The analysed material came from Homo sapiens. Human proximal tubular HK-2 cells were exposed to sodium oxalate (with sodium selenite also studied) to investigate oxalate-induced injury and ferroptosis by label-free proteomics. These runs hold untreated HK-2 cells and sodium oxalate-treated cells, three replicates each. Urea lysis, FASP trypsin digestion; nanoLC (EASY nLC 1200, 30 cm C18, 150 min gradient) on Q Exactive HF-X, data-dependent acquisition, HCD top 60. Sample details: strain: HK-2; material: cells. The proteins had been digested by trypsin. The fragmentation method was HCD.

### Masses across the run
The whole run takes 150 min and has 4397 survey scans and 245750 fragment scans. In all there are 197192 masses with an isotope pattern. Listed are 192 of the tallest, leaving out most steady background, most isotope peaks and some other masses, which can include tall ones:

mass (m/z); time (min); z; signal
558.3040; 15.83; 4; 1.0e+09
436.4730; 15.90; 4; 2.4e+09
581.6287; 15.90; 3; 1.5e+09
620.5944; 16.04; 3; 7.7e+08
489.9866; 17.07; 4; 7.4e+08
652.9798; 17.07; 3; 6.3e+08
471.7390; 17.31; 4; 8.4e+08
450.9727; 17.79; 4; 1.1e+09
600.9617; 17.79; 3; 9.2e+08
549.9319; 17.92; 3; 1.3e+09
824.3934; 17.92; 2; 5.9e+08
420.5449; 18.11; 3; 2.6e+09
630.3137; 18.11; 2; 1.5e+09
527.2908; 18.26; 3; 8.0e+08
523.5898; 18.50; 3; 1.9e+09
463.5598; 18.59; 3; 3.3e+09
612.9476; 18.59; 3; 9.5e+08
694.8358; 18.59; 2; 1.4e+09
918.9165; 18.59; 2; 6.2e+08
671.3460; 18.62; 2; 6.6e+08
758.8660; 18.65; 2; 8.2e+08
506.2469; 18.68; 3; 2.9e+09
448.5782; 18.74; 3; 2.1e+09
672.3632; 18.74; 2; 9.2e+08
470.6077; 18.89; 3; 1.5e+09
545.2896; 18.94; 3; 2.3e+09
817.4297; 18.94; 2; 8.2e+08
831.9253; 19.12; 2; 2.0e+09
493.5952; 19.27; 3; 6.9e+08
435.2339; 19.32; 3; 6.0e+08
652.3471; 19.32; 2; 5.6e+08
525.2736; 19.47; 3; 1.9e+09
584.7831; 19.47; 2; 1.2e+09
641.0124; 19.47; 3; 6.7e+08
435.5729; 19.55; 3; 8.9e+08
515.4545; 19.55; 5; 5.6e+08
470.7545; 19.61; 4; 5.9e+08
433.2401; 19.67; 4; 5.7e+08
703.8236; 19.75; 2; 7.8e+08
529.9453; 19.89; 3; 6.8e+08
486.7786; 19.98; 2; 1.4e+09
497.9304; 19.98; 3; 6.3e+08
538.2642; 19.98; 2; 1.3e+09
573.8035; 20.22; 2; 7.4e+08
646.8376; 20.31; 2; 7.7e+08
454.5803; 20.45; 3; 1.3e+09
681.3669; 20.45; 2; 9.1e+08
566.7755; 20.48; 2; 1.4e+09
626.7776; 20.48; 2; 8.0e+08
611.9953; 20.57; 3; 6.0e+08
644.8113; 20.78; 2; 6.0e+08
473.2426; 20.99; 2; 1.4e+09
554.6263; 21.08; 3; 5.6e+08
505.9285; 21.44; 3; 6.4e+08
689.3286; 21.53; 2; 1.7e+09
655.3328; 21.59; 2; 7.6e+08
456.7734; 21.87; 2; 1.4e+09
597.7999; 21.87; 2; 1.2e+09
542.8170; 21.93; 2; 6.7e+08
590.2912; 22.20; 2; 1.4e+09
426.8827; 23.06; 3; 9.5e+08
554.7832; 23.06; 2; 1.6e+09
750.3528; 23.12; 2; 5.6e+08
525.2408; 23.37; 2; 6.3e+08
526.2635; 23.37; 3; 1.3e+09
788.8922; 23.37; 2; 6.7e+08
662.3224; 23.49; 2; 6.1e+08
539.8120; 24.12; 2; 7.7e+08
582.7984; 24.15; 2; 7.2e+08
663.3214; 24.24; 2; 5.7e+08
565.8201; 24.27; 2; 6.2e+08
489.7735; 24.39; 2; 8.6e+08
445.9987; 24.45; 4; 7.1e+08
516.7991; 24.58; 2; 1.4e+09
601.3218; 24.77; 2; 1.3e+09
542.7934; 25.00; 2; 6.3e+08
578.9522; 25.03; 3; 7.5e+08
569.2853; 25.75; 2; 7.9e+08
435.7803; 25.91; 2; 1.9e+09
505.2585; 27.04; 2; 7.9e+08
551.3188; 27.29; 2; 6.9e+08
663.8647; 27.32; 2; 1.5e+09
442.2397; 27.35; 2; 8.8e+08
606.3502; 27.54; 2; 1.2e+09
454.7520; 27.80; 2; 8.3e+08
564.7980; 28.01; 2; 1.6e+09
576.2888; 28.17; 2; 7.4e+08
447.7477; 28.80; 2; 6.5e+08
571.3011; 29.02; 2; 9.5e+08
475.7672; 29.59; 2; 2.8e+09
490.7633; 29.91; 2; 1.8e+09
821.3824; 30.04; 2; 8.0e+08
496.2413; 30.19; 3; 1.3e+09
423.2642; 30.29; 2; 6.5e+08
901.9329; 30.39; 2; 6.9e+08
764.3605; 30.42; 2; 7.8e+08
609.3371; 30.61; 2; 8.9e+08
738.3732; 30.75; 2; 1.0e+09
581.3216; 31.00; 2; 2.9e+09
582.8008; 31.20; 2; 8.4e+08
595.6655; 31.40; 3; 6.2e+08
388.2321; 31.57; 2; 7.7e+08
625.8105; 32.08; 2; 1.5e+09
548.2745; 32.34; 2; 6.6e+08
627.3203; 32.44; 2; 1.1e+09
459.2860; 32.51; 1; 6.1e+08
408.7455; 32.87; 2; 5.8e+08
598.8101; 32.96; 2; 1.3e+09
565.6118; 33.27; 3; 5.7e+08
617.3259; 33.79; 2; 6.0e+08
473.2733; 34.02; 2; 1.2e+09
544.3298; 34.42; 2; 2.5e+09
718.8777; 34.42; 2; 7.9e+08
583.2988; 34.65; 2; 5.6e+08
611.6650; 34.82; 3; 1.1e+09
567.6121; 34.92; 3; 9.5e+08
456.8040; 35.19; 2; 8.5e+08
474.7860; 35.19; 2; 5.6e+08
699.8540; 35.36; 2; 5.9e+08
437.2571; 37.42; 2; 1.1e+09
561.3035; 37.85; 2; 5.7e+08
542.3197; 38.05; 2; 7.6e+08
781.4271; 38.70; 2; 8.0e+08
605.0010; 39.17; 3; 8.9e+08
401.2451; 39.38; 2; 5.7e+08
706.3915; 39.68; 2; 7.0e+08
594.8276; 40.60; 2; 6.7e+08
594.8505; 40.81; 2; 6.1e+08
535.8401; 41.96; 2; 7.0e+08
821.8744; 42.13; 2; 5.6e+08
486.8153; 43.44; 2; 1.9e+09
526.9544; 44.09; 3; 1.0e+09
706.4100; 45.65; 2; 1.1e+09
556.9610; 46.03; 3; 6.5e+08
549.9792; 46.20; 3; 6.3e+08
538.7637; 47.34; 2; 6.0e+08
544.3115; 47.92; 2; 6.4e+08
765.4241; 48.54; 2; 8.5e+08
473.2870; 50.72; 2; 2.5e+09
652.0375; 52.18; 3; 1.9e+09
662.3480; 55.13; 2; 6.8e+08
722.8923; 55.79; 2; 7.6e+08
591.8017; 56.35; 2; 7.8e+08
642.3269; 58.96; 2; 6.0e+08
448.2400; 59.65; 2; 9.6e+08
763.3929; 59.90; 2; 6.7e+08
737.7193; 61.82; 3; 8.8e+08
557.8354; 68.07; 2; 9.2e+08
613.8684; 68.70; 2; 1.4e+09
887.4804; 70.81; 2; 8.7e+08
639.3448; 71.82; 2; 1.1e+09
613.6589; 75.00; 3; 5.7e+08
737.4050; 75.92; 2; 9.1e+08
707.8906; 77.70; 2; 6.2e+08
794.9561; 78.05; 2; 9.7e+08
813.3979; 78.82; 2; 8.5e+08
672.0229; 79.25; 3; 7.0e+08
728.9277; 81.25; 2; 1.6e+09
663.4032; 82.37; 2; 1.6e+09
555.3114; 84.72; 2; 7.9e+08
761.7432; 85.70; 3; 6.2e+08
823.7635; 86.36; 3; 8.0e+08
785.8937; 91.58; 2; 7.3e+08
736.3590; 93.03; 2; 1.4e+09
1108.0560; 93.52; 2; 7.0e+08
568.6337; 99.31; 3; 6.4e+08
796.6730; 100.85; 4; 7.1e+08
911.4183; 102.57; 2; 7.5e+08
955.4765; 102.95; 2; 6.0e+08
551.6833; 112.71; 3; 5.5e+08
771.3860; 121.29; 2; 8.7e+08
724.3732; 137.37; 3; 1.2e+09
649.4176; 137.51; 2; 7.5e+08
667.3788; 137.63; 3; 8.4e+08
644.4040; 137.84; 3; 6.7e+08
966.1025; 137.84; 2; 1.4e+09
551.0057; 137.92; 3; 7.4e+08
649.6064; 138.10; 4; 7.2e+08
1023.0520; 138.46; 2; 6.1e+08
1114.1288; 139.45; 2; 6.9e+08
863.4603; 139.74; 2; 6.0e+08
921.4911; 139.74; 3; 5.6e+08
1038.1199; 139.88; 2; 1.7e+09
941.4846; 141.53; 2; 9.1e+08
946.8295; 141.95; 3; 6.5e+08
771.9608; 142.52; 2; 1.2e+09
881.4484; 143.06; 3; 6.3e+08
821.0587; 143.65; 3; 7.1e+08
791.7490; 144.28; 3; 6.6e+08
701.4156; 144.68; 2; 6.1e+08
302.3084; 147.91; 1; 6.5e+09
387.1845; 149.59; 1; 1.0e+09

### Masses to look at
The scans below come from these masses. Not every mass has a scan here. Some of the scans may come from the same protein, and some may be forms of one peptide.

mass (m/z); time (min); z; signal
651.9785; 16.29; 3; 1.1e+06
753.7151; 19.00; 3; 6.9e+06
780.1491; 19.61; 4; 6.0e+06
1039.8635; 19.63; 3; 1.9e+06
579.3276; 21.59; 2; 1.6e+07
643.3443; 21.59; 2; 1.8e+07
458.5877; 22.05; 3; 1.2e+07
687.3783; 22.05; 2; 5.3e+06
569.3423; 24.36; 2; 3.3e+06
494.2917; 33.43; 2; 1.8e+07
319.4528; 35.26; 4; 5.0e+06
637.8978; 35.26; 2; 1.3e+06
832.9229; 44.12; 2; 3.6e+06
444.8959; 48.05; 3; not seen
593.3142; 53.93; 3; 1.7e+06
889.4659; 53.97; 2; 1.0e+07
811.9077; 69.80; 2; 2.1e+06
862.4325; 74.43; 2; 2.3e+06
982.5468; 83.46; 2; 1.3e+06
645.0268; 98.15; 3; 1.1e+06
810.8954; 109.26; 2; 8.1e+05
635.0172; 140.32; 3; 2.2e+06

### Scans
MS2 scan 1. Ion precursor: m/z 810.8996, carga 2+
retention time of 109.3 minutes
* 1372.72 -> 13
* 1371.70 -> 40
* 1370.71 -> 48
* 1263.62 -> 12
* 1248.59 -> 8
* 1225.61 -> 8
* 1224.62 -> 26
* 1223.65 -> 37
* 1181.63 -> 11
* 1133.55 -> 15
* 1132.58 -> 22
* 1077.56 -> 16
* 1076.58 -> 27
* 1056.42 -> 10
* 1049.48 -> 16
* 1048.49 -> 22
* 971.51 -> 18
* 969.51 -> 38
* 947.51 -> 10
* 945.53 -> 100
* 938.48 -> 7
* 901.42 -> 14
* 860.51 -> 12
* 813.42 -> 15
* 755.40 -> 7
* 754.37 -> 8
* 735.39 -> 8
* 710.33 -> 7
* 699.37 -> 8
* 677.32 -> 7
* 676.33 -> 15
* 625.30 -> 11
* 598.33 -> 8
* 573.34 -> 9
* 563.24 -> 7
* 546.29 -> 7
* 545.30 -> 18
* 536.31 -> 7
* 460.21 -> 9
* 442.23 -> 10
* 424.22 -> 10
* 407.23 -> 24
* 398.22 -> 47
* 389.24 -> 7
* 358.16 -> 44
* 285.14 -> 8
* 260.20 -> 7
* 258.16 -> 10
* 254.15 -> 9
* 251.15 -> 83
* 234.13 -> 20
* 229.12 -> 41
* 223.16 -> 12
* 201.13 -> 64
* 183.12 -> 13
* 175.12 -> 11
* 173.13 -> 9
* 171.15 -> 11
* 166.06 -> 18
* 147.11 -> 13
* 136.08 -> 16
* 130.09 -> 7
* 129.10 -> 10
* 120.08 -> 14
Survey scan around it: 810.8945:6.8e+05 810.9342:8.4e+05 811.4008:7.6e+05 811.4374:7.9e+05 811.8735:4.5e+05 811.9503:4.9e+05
Proposed sequence: DLEMYGVNYFEIK
Estimated confidence: 99%
From: Radixin (RDX, P35241)
Peak identities:
mz,ion
120.08,Imm-F
129.10,y1-H2O
130.09,y1-NH3
136.08,Imm-Y
147.11,y1
201.13,a2
229.12,b2
260.20,y2
358.16,b3
389.24,y3
536.31,y4
813.42,y6
969.51,y8
1132.58,y9
1263.62,y10

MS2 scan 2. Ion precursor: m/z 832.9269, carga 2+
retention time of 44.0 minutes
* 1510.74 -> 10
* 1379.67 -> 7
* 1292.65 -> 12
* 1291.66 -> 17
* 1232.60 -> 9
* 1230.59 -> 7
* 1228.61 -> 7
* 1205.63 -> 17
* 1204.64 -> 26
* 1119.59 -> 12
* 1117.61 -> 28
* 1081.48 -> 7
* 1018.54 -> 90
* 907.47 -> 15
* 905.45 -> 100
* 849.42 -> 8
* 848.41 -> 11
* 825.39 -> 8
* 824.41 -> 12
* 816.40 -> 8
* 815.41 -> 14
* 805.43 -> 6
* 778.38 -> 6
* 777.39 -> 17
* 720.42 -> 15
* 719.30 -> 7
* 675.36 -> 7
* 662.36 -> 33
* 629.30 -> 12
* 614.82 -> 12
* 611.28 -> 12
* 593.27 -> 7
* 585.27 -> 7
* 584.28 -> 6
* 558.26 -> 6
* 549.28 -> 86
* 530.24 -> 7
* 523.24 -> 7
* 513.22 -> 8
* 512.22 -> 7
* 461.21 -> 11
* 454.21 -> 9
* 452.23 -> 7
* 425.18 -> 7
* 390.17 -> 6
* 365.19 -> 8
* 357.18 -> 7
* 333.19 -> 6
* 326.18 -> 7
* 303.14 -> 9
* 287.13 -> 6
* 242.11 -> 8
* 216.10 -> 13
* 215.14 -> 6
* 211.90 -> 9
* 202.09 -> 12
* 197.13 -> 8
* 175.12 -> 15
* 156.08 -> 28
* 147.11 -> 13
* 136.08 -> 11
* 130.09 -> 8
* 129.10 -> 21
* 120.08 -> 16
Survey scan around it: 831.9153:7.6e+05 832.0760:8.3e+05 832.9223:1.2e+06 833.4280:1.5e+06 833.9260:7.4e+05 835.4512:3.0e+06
Proposed sequence: ASTNSSVLGADLPSSMK
Estimated confidence: 99%
From: Treacle protein (TCOF1, Q13428)
Peak identities:
mz,ion
129.10,y1-H2O
130.09,y1-NH3
147.11,y1
202.09,internal NS
216.10,internal TN
242.11,b3-H2O
303.14,internal STN
357.18,internal LGAD
365.19,y3
390.17,internal STNS
461.21,b5
549.28,y5
629.30,b7-H2O
662.36,y6
777.39,y7
824.41,precursor-NH3++
905.45,y9
1018.54,y10
1117.61,y11
1204.64,y12
1291.66,y13

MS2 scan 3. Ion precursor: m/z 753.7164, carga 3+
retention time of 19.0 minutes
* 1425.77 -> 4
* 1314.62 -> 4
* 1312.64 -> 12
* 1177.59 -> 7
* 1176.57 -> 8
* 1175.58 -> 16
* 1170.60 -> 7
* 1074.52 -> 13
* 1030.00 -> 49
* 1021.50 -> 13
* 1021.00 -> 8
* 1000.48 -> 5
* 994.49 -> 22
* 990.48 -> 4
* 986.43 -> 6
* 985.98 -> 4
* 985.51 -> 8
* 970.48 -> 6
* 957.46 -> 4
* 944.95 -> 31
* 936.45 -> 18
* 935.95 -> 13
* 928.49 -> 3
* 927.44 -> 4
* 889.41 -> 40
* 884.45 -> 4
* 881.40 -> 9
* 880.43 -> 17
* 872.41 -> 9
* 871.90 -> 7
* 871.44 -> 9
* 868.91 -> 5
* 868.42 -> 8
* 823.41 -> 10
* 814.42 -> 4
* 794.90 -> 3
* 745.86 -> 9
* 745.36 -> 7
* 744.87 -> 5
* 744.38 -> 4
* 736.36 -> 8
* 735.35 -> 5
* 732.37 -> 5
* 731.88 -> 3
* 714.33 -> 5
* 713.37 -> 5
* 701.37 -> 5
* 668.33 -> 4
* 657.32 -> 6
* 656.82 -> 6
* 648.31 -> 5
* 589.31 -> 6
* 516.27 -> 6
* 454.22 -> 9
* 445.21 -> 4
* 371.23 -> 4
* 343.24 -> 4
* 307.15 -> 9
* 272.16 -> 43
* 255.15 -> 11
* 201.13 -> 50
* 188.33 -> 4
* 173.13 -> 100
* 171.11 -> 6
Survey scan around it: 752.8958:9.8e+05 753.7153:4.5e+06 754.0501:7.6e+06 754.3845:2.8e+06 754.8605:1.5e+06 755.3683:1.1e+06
Proposed sequence: not identified

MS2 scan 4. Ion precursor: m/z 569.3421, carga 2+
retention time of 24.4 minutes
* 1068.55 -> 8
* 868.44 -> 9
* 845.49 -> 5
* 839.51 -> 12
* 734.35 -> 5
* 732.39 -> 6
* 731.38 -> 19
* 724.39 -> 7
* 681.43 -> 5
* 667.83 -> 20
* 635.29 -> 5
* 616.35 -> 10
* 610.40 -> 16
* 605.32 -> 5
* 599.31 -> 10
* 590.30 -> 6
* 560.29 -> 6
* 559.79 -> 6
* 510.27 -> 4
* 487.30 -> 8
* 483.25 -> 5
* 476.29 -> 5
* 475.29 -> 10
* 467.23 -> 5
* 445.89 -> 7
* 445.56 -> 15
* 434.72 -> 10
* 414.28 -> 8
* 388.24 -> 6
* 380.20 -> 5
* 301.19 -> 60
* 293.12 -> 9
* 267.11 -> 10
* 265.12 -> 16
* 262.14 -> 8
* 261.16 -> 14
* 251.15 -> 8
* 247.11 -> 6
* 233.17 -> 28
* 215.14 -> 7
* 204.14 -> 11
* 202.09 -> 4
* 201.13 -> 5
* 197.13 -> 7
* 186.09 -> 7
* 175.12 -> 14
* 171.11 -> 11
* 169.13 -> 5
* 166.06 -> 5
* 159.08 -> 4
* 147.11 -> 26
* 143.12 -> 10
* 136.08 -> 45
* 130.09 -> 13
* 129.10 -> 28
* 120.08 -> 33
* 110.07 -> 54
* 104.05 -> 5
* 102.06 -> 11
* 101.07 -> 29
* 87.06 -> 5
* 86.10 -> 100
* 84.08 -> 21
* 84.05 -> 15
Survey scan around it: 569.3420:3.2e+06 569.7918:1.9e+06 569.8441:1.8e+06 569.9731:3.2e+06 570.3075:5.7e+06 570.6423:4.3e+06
Proposed sequence: LGQGTAPVLPGK
Estimated confidence: 99%
From: Treacle protein (TCOF1, Q13428)
Peak identities:
mz,ion
84.05,Imm-Q-NH3
84.08,Imm-K-NH3
86.10,Imm-L/I
101.07,Imm-Q
129.10,y1-H2O
130.09,y1-NH3
143.12,a2
147.11,y1
171.11,b2
204.14,y2
301.19,y3
414.28,y4
510.27,b6-H2O
610.40,y6
681.43,y7
839.51,y9

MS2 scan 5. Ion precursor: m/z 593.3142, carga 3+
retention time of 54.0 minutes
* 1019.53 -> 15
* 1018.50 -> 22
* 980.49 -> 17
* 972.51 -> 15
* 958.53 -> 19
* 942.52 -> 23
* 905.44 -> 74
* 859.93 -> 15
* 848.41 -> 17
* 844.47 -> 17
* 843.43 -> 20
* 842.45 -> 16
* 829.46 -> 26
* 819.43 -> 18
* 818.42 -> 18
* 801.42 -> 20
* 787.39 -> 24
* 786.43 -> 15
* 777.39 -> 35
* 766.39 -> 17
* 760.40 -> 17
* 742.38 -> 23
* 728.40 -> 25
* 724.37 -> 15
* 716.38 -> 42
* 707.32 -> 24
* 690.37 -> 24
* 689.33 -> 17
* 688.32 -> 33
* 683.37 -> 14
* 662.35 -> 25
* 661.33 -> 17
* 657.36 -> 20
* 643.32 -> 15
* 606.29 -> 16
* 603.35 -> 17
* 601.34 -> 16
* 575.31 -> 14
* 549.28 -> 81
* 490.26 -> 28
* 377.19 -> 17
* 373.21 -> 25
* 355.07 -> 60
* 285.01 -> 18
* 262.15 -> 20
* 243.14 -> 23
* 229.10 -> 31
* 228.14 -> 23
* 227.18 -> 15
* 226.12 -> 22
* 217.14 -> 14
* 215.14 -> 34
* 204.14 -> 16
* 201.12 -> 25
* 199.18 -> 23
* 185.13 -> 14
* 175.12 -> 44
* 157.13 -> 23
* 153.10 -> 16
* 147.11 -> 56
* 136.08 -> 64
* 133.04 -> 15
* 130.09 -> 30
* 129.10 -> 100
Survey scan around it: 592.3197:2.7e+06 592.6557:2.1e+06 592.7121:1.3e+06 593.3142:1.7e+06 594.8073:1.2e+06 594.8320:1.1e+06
Compared with scan 2, this peptide measures about 113.08 Da heavier. Shared peaks include that scan's y1, y5, y6, y7 and y9.
Proposed sequence: LASTNSSVLGADLPSSMK
Estimated confidence: 99%
From: Treacle protein (TCOF1, Q13428)
Peak identities:
mz,ion
129.10,y1-H2O
130.09,y1-NH3
147.11,y1
157.13,a2
185.13,b2
373.21,b4
549.28,y5
643.32,b7-H2O
662.35,y6
742.38,b8-H2O
760.40,b8
777.39,y7
848.41,y8
905.44,y9
1018.50,y10

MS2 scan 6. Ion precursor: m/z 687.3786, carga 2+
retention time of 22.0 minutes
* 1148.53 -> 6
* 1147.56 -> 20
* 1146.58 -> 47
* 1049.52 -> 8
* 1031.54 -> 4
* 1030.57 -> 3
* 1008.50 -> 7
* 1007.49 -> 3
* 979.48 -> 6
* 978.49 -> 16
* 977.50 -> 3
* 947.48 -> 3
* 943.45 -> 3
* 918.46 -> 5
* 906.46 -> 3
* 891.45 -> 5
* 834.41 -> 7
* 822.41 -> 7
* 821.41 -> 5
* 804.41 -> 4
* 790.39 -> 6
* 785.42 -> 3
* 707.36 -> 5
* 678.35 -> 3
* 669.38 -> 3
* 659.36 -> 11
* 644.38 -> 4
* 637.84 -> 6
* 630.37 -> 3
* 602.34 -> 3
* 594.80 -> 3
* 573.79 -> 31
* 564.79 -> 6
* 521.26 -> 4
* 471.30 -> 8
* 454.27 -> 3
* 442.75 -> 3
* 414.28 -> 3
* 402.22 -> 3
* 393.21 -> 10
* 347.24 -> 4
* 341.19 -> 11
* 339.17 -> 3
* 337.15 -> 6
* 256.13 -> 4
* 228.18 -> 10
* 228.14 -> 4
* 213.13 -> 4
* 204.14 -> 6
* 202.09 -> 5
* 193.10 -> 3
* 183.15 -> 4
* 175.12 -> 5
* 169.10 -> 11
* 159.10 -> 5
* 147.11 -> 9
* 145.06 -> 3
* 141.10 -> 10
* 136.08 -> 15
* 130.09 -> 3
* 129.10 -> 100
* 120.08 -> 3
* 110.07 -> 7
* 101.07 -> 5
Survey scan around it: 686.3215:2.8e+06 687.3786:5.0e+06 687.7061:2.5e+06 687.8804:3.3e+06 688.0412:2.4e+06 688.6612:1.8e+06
Proposed sequence: VKPASTMGMGPLGK
Estimated confidence: 99%
From: Treacle protein (TCOF1, Q13428)
Peak identities:
mz,ion
129.10,y1-H2O
130.09,y1-NH3
147.11,y1
204.14,y2
228.18,b2
256.13,internal PAS
414.28,y4
454.27,y5-NH3
471.30,y5
564.79,y12-H2O++
573.79,y12++
602.34,y6
637.84,y13++
659.36,y7
891.45,y9
943.45,b10-NH3
978.49,y10
1049.52,y11
1146.58,y12

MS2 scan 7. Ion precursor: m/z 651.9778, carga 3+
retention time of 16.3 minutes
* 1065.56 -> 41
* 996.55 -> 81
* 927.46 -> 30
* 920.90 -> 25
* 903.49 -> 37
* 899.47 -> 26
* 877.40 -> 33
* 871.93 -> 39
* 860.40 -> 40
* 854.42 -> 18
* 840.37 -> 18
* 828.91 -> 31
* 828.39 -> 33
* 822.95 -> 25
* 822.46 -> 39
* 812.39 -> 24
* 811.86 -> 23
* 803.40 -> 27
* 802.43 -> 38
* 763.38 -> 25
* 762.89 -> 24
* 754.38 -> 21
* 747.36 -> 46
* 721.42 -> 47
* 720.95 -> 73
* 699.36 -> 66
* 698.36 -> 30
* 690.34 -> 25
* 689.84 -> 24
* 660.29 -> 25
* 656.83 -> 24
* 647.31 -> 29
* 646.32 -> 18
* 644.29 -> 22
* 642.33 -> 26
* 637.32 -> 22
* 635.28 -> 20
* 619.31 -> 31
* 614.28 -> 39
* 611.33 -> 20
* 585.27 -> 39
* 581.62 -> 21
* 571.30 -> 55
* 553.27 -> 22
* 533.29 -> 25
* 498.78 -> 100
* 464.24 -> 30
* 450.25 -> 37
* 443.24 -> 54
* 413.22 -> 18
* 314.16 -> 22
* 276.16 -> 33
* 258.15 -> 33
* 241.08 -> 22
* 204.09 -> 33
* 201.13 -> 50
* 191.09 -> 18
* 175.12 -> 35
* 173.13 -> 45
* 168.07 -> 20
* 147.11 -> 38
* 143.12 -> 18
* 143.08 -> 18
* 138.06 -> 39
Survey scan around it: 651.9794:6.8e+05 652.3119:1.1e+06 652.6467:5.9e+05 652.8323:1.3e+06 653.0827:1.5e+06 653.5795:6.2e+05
Proposed sequence: LSMEDSKS(ph)PPPKATEEK
Estimated confidence: 99%
From: Regulation of nuclear pre-mRNA domain-containing protein 1B (RPRD1B, Q9NQG5)
Peak identities:
mz,ion
147.11,y1
173.13,a2
201.13,b2
258.15,y2-H2O
276.16,y2
314.16,b3-H2O
450.25,y8++
498.78,y9++
533.29,y10-H3PO4++
585.27,y15+++
614.28,y16+++
619.31,precursor-H3PO4+++
637.32,y11-H2O++
646.32,y11++
689.84,y12++
690.34,y12++ M+1
698.36,y13-H3PO4++
747.36,y13++
762.89,y14-H3PO4++
802.43,y7
811.86,y14++
828.39,y15-H3PO4++
860.40,b8-H3PO4
871.93,y16-H3PO4++
877.40,y15++
899.47,y8
920.90,y16++
996.55,y9
1065.56,y10-H3PO4

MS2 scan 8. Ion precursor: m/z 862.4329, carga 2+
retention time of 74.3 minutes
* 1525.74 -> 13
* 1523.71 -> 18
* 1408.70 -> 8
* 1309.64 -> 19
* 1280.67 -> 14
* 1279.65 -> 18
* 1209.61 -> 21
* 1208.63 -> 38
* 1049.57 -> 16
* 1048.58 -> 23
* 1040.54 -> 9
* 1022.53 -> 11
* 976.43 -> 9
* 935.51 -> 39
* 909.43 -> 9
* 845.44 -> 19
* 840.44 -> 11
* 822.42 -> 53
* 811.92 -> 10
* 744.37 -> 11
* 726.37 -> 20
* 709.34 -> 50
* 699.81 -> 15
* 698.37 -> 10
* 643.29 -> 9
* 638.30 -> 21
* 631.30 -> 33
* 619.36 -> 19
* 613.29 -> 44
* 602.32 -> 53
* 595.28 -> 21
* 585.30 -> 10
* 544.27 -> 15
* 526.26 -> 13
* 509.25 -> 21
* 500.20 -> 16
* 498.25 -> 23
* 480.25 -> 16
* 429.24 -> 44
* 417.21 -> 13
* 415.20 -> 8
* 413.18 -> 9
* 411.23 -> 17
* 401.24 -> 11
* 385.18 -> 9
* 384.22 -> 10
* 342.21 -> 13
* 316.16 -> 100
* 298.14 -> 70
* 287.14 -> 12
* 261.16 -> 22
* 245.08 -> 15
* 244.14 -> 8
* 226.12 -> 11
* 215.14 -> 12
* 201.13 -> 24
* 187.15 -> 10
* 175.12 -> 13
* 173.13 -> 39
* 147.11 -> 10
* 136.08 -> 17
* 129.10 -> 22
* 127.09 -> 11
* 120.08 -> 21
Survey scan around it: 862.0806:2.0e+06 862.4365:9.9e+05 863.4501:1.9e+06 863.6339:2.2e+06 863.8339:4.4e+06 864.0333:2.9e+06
Proposed sequence: TVDEAC(cam)LLLAEYNGR
Estimated confidence: 99%
From: Regulation of nuclear pre-mRNA domain-containing protein 1B (RPRD1B, Q9NQG5)
Peak identities:
mz,ion
136.08,Imm-Y
173.13,a2
175.12,y1
201.13,b2
245.08,internal DE
298.14,b3-H2O
316.16,b3
509.25,y4
638.30,y5
709.34,y6
811.92,y14++
822.42,y7
935.51,y8
1048.58,y9
1208.63,y10
1279.65,y11
1408.70,y12
1523.71,y13

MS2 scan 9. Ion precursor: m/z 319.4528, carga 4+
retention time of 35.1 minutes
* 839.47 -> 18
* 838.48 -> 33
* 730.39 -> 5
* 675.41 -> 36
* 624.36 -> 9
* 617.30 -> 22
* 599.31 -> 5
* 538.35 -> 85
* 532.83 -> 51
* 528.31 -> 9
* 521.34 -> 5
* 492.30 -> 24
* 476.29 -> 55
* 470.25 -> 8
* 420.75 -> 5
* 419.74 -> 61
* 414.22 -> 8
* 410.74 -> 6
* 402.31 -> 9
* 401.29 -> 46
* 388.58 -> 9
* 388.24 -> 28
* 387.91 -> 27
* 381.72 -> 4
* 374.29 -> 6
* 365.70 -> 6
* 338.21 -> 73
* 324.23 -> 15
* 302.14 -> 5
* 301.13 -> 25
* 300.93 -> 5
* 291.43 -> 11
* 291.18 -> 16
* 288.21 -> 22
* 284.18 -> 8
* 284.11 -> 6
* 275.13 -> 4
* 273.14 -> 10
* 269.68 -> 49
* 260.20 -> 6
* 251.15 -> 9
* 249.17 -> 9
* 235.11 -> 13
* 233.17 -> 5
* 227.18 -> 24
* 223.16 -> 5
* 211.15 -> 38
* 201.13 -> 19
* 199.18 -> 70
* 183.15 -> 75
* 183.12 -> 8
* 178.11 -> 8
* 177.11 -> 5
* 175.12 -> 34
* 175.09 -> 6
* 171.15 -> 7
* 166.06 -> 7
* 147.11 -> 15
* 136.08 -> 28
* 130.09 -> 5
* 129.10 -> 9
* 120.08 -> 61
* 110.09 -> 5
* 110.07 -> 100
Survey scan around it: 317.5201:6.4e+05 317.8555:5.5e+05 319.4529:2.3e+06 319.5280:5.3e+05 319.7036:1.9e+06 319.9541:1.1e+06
Proposed sequence: LPLIYHHLLR
Estimated confidence: 99%
From: Treacle protein (TCOF1, Q13428)
Peak identities:
mz,ion
110.07,Imm-H
136.08,Imm-Y
175.12,y1
183.15,a2
199.18,internal LI-CO
211.15,b2
223.16,internal HL-CO
227.18,internal LI
251.15,internal HL
269.68,y4++
288.21,y2
291.18,y9++++
291.43,y9++++ M+1
324.23,b3
338.21,y5++
387.91,y9+++
388.24,y9+++ M+1
401.29,y3
419.74,y6++
476.29,y7++
532.83,y8++
538.35,y4
624.36,internal PLIYH
675.41,y5
838.48,y6

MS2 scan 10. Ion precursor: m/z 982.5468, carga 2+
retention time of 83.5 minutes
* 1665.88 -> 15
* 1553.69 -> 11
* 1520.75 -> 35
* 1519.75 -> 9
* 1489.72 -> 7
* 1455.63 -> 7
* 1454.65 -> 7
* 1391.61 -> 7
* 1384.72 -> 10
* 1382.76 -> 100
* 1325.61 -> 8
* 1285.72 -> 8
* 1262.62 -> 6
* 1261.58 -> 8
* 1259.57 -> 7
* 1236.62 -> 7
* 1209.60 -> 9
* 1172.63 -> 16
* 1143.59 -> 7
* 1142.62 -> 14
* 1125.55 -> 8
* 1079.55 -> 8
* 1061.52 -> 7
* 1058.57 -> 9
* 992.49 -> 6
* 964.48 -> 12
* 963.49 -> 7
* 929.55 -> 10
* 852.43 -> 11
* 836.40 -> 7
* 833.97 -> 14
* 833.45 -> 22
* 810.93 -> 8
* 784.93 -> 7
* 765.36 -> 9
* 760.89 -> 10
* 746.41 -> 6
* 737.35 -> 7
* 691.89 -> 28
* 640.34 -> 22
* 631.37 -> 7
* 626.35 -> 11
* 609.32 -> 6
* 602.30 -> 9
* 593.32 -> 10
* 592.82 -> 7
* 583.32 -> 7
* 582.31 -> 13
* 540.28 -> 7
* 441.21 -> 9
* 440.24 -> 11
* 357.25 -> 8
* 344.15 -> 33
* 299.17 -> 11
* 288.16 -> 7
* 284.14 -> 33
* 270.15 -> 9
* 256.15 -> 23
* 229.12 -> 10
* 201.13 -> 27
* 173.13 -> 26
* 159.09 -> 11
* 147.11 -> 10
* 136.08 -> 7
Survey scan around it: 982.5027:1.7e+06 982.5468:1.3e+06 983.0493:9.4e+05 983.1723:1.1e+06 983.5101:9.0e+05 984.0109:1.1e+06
Proposed sequence: LGQPWPLNEAQVQASVVK
Estimated confidence: 99%
From: Treacle protein (TCOF1, Q13428)
Peak identities:
mz,ion
147.11,y1
159.09,Imm-W
299.17,b3
582.31,b5
631.37,y6
691.89,y13++
784.93,y14++
833.45,y15++
929.55,y9
1058.57,y10
1172.63,y11
1285.72,y12
1382.76,y13
1665.88,y15

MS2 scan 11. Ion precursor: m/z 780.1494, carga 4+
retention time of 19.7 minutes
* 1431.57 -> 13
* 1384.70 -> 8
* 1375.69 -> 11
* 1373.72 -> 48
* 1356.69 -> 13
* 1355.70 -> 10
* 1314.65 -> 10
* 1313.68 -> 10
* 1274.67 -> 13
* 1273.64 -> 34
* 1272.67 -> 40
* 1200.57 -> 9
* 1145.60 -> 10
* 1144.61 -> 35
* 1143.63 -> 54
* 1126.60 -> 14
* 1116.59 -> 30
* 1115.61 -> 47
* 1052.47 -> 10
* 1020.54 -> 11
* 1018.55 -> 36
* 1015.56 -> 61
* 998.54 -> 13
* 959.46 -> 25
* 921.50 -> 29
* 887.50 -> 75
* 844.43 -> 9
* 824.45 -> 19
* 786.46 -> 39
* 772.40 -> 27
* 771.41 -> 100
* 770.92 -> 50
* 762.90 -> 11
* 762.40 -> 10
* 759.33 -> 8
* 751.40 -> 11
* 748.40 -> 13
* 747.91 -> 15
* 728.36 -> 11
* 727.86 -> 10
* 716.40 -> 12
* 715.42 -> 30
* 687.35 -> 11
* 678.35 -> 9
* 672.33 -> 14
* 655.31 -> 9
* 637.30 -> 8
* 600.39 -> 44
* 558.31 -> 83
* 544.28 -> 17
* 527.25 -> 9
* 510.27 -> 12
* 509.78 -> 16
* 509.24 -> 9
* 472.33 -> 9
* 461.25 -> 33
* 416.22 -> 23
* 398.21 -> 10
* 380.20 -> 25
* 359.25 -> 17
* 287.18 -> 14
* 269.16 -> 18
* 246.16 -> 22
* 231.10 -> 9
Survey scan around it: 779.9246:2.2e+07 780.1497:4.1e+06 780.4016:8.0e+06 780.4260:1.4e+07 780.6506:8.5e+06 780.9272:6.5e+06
Proposed sequence: AIASASASASGPC(cam)VHQQPPGQPPPPQLSSHR
Estimated confidence: 60%
From: UDP-galactose translocator (SLC35A2, P78381), if the peptide is right
Peak identities:
mz,ion
380.20,internal QPPG
416.22,internal QLSS
461.25,y8++
509.78,y9++
558.31,y10++
824.45,y7
921.50,y8
1018.55,y9
1115.61,y10
1273.64,y24++

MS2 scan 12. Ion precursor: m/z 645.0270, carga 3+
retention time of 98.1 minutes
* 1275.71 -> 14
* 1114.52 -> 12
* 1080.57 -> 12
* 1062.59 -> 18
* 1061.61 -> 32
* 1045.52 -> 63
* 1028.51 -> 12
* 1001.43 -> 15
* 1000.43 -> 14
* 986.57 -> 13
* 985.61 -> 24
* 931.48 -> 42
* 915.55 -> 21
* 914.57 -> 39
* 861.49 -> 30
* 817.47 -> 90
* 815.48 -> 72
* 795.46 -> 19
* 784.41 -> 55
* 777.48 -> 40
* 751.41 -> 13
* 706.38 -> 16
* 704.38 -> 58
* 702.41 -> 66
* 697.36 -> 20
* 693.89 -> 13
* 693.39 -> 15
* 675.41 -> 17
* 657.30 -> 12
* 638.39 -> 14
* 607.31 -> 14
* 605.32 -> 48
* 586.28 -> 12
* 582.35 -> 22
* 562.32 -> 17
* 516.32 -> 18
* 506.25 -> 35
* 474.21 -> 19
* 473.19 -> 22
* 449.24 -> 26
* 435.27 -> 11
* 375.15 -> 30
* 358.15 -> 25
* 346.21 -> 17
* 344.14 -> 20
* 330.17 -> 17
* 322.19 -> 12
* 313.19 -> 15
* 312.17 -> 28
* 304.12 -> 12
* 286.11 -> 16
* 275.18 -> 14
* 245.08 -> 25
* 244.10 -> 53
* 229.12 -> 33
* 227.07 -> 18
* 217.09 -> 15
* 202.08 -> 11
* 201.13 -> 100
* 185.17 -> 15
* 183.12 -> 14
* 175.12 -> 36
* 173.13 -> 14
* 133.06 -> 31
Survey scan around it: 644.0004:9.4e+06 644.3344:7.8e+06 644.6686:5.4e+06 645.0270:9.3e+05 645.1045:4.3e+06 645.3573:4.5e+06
Proposed sequence: SQQSVQTLSLWLIHHR
Estimated confidence: 99%
From: Regulation of nuclear pre-mRNA domain-containing protein 1B (RPRD1B, Q9NQG5) (or a close relative)
Peak identities:
mz,ion
175.12,y1
312.17,y2
449.24,y3
562.32,y4
638.39,y10++
675.41,y5
693.39,y11-H2O++
693.89,y11-NH3++
702.41,y11++
795.46,y13++
861.49,y6
1061.61,y8

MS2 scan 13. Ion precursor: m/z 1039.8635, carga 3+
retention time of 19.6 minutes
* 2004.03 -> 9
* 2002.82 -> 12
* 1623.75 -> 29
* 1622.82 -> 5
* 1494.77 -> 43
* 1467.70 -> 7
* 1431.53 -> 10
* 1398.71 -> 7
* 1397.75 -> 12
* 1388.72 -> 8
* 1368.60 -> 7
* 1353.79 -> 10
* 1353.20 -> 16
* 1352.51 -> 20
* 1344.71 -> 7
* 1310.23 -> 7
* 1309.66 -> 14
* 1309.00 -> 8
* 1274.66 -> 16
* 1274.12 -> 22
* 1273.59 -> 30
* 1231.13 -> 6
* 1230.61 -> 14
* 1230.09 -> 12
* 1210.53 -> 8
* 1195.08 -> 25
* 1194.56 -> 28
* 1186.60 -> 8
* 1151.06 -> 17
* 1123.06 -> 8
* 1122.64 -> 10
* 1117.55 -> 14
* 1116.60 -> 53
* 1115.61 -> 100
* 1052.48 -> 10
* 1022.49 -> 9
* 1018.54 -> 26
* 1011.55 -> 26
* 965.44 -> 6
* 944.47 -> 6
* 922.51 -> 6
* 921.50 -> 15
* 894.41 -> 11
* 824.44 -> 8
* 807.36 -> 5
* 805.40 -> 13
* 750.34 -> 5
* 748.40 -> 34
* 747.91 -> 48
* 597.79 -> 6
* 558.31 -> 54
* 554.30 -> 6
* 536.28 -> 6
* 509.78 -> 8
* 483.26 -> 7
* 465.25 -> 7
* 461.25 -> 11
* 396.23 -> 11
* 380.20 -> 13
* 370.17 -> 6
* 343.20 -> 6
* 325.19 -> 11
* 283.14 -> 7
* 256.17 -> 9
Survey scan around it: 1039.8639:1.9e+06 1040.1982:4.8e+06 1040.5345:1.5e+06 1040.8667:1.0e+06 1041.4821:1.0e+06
Proposed sequence: AIASASASASGPC(cam)VHQQPPGQPPPPQLSSHR
Estimated confidence: 90%
From: UDP-galactose translocator (SLC35A2, P78381)
Peak identities:
mz,ion
256.17,b3
283.14,internal PGQ
325.19,b4-H2O
343.20,b4
380.20,internal QPPG
396.23,b5-H2O
461.25,y8++
483.26,b6-H2O
509.78,y9++
554.30,b7-H2O
558.31,y10++
747.91,y14++
750.34,internal PC(cam)VHQQ
824.44,y7
921.50,y8
944.47,y17++
1018.54,y9
1115.61,y10
1151.06,y21++
1230.09,y23++
1230.61,b14
1397.75,y13
1494.77,y14
1622.82,y15
1623.75,b17

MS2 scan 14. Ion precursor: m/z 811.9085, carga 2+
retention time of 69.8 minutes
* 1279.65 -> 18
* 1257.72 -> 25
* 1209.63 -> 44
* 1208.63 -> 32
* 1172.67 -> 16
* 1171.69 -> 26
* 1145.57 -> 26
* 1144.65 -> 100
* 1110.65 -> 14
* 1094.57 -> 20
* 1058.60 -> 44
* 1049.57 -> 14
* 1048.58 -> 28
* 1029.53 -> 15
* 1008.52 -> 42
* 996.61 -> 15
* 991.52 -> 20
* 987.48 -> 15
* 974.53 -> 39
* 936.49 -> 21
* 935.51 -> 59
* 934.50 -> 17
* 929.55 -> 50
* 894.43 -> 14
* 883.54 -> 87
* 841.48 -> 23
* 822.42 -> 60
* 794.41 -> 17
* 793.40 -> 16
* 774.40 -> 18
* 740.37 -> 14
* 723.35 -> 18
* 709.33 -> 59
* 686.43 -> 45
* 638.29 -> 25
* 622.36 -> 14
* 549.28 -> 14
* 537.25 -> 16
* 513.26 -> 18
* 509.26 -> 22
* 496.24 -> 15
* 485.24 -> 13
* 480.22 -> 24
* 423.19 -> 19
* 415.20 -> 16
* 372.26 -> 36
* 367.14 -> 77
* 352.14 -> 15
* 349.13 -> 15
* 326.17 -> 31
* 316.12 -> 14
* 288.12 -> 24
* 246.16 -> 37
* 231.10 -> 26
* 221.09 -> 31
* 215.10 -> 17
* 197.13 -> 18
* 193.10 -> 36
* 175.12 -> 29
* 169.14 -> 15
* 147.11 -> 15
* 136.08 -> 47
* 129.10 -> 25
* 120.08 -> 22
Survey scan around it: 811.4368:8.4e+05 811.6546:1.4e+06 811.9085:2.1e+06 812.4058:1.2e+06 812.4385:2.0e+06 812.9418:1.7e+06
Compared with scan 8, the neutral mass is about 101.05 Da lighter. Shared peaks include that scan's y4, y5, y6, y7, y8, y9, y10 and y11. Shifted by that mass: that scan's b3 to 215.10 (b2 here).
Proposed sequence: VDEAC(cam)LLLAEYNGR
Estimated confidence: 99%
From: Regulation of nuclear pre-mRNA domain-containing protein 1B (RPRD1B, Q9NQG5)
Peak identities:
mz,ion
136.08,Imm-Y
175.12,y1
215.10,b2
316.12,internal DEA
509.26,y4
638.29,y5
709.33,y6
822.42,y7
935.51,y8
1048.58,y9
1208.63,y10
1209.63,y10 M+1
1279.65,y11

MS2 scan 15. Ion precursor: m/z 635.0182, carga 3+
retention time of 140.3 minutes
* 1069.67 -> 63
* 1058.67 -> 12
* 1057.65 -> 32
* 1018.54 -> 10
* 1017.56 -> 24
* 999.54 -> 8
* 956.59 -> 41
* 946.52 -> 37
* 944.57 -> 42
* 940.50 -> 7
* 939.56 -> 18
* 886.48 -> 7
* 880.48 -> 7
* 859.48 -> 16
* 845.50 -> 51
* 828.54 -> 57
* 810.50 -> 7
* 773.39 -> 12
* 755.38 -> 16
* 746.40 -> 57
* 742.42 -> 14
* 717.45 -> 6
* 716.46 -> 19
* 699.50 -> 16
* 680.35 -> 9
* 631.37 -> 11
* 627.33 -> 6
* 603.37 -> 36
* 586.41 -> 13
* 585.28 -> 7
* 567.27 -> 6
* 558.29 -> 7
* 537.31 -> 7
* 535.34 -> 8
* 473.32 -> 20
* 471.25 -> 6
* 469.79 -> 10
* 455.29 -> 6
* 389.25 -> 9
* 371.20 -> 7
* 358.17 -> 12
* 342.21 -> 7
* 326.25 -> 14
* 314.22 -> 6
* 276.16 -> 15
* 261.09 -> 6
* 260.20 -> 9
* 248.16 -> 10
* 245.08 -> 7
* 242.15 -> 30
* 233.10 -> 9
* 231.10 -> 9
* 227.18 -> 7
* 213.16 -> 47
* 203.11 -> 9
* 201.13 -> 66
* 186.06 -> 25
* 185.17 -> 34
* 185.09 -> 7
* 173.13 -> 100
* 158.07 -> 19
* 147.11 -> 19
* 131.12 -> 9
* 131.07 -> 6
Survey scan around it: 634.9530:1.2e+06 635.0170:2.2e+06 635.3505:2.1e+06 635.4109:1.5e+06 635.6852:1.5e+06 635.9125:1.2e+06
Proposed sequence: EMLQTLGLASIDELIEK
Estimated confidence: 99%
From: Glycine dehydrogenase (decarboxylating), mitochondrial (GLDC, P23378)
Peak identities:
mz,ion
147.11,y1
233.10,a2
261.09,b2
276.16,y2
389.25,y3
585.28,b5-H2O
631.37,y5
746.40,y6
755.38,b7-H2O
773.39,b7
859.48,y7
886.48,b8
940.50,b9-NH3
946.52,y8
999.54,y9-H2O
1017.56,y9

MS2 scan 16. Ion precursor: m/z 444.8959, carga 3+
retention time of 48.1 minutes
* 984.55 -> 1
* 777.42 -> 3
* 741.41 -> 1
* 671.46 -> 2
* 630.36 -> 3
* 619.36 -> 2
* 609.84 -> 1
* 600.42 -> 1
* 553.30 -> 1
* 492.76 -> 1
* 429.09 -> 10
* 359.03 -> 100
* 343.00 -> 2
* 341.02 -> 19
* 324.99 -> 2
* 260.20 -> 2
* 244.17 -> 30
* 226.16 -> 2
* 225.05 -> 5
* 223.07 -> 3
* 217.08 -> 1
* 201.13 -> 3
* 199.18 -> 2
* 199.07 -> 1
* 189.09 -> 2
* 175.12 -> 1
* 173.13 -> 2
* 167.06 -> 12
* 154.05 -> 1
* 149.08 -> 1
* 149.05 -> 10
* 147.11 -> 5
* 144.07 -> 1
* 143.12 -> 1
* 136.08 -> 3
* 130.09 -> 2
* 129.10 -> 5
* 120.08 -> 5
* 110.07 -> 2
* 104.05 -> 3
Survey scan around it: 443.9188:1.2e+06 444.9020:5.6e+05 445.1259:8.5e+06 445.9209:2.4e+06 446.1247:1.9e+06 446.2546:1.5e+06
Proposed sequence: LSM(ox)EDSKSPPPK picked at isotope +1
Estimated confidence: 40%
From: Regulation of nuclear pre-mRNA domain-containing protein 1B (RPRD1B, Q9NQG5), if the peptide is right
Peak identities:
mz,ion
104.05,Imm-M
129.10,y1-H2O
130.09,y1-NH3
147.11,y1
173.13,a2
201.13,b2
244.17,y2
492.76,y9++

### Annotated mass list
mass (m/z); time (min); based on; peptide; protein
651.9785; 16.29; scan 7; LSMEDSKS(ph)PPPKATEEK; RPRD1B
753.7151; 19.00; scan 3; no label; -
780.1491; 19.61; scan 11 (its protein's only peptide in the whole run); AIASASASASGPC(cam)VHQQPPGQPPPPQLSSHR (uncertain); SLC35A2, if the peptide is right (rests on one peptide)
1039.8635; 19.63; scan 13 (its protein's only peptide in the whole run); AIASASASASGPC(cam)VHQQPPGQPPPPQLSSHR; SLC35A2 (rests on one peptide)
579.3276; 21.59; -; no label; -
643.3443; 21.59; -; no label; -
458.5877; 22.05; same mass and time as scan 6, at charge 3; VKPASTMGMGPLGK; TCOF1
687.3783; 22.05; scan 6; VKPASTMGMGPLGK; TCOF1
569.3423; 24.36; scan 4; LGQGTAPVLPGK; TCOF1
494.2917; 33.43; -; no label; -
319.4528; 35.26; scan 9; LPLIYHHLLR; TCOF1
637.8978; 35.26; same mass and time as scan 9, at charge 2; LPLIYHHLLR; TCOF1
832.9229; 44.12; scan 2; ASTNSSVLGADLPSSMK; TCOF1
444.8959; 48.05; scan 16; LSM(ox)EDSKSPPPK picked at isotope +1 (only a guess); RPRD1B, if the peptide is right
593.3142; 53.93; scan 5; LASTNSSVLGADLPSSMK; TCOF1
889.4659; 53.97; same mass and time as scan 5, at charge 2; LASTNSSVLGADLPSSMK; TCOF1
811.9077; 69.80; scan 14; VDEAC(cam)LLLAEYNGR; RPRD1B
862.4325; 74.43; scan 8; TVDEAC(cam)LLLAEYNGR; RPRD1B
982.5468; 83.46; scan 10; LGQPWPLNEAQVQASVVK; TCOF1
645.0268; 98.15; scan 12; SQQSVQTLSLWLIHHR; RPRD1B (or a close relative)
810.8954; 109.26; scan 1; DLEMYGVNYFEIK; RDX
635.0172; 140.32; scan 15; EMLQTLGLASIDELIEK; GLDC

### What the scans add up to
- Scans 2, 4, 5, 6, 9 and 10: 6 peptides of Treacle protein (TCOF1, Q13428). These scans cover residues 11-20, 105-122, 506-519, 735-746 and 1300-1317 of its 1488 residues.
- Scans 7, 8, 12 and 14: 4 peptides of Regulation of nuclear pre-mRNA domain-containing protein 1B (RPRD1B, Q9NQG5). These scans cover residues 19-34, 127-143 and 229-243 of its 326 residues. 1 of the peptides could also come from a close relative. Scan 16 may belong here too.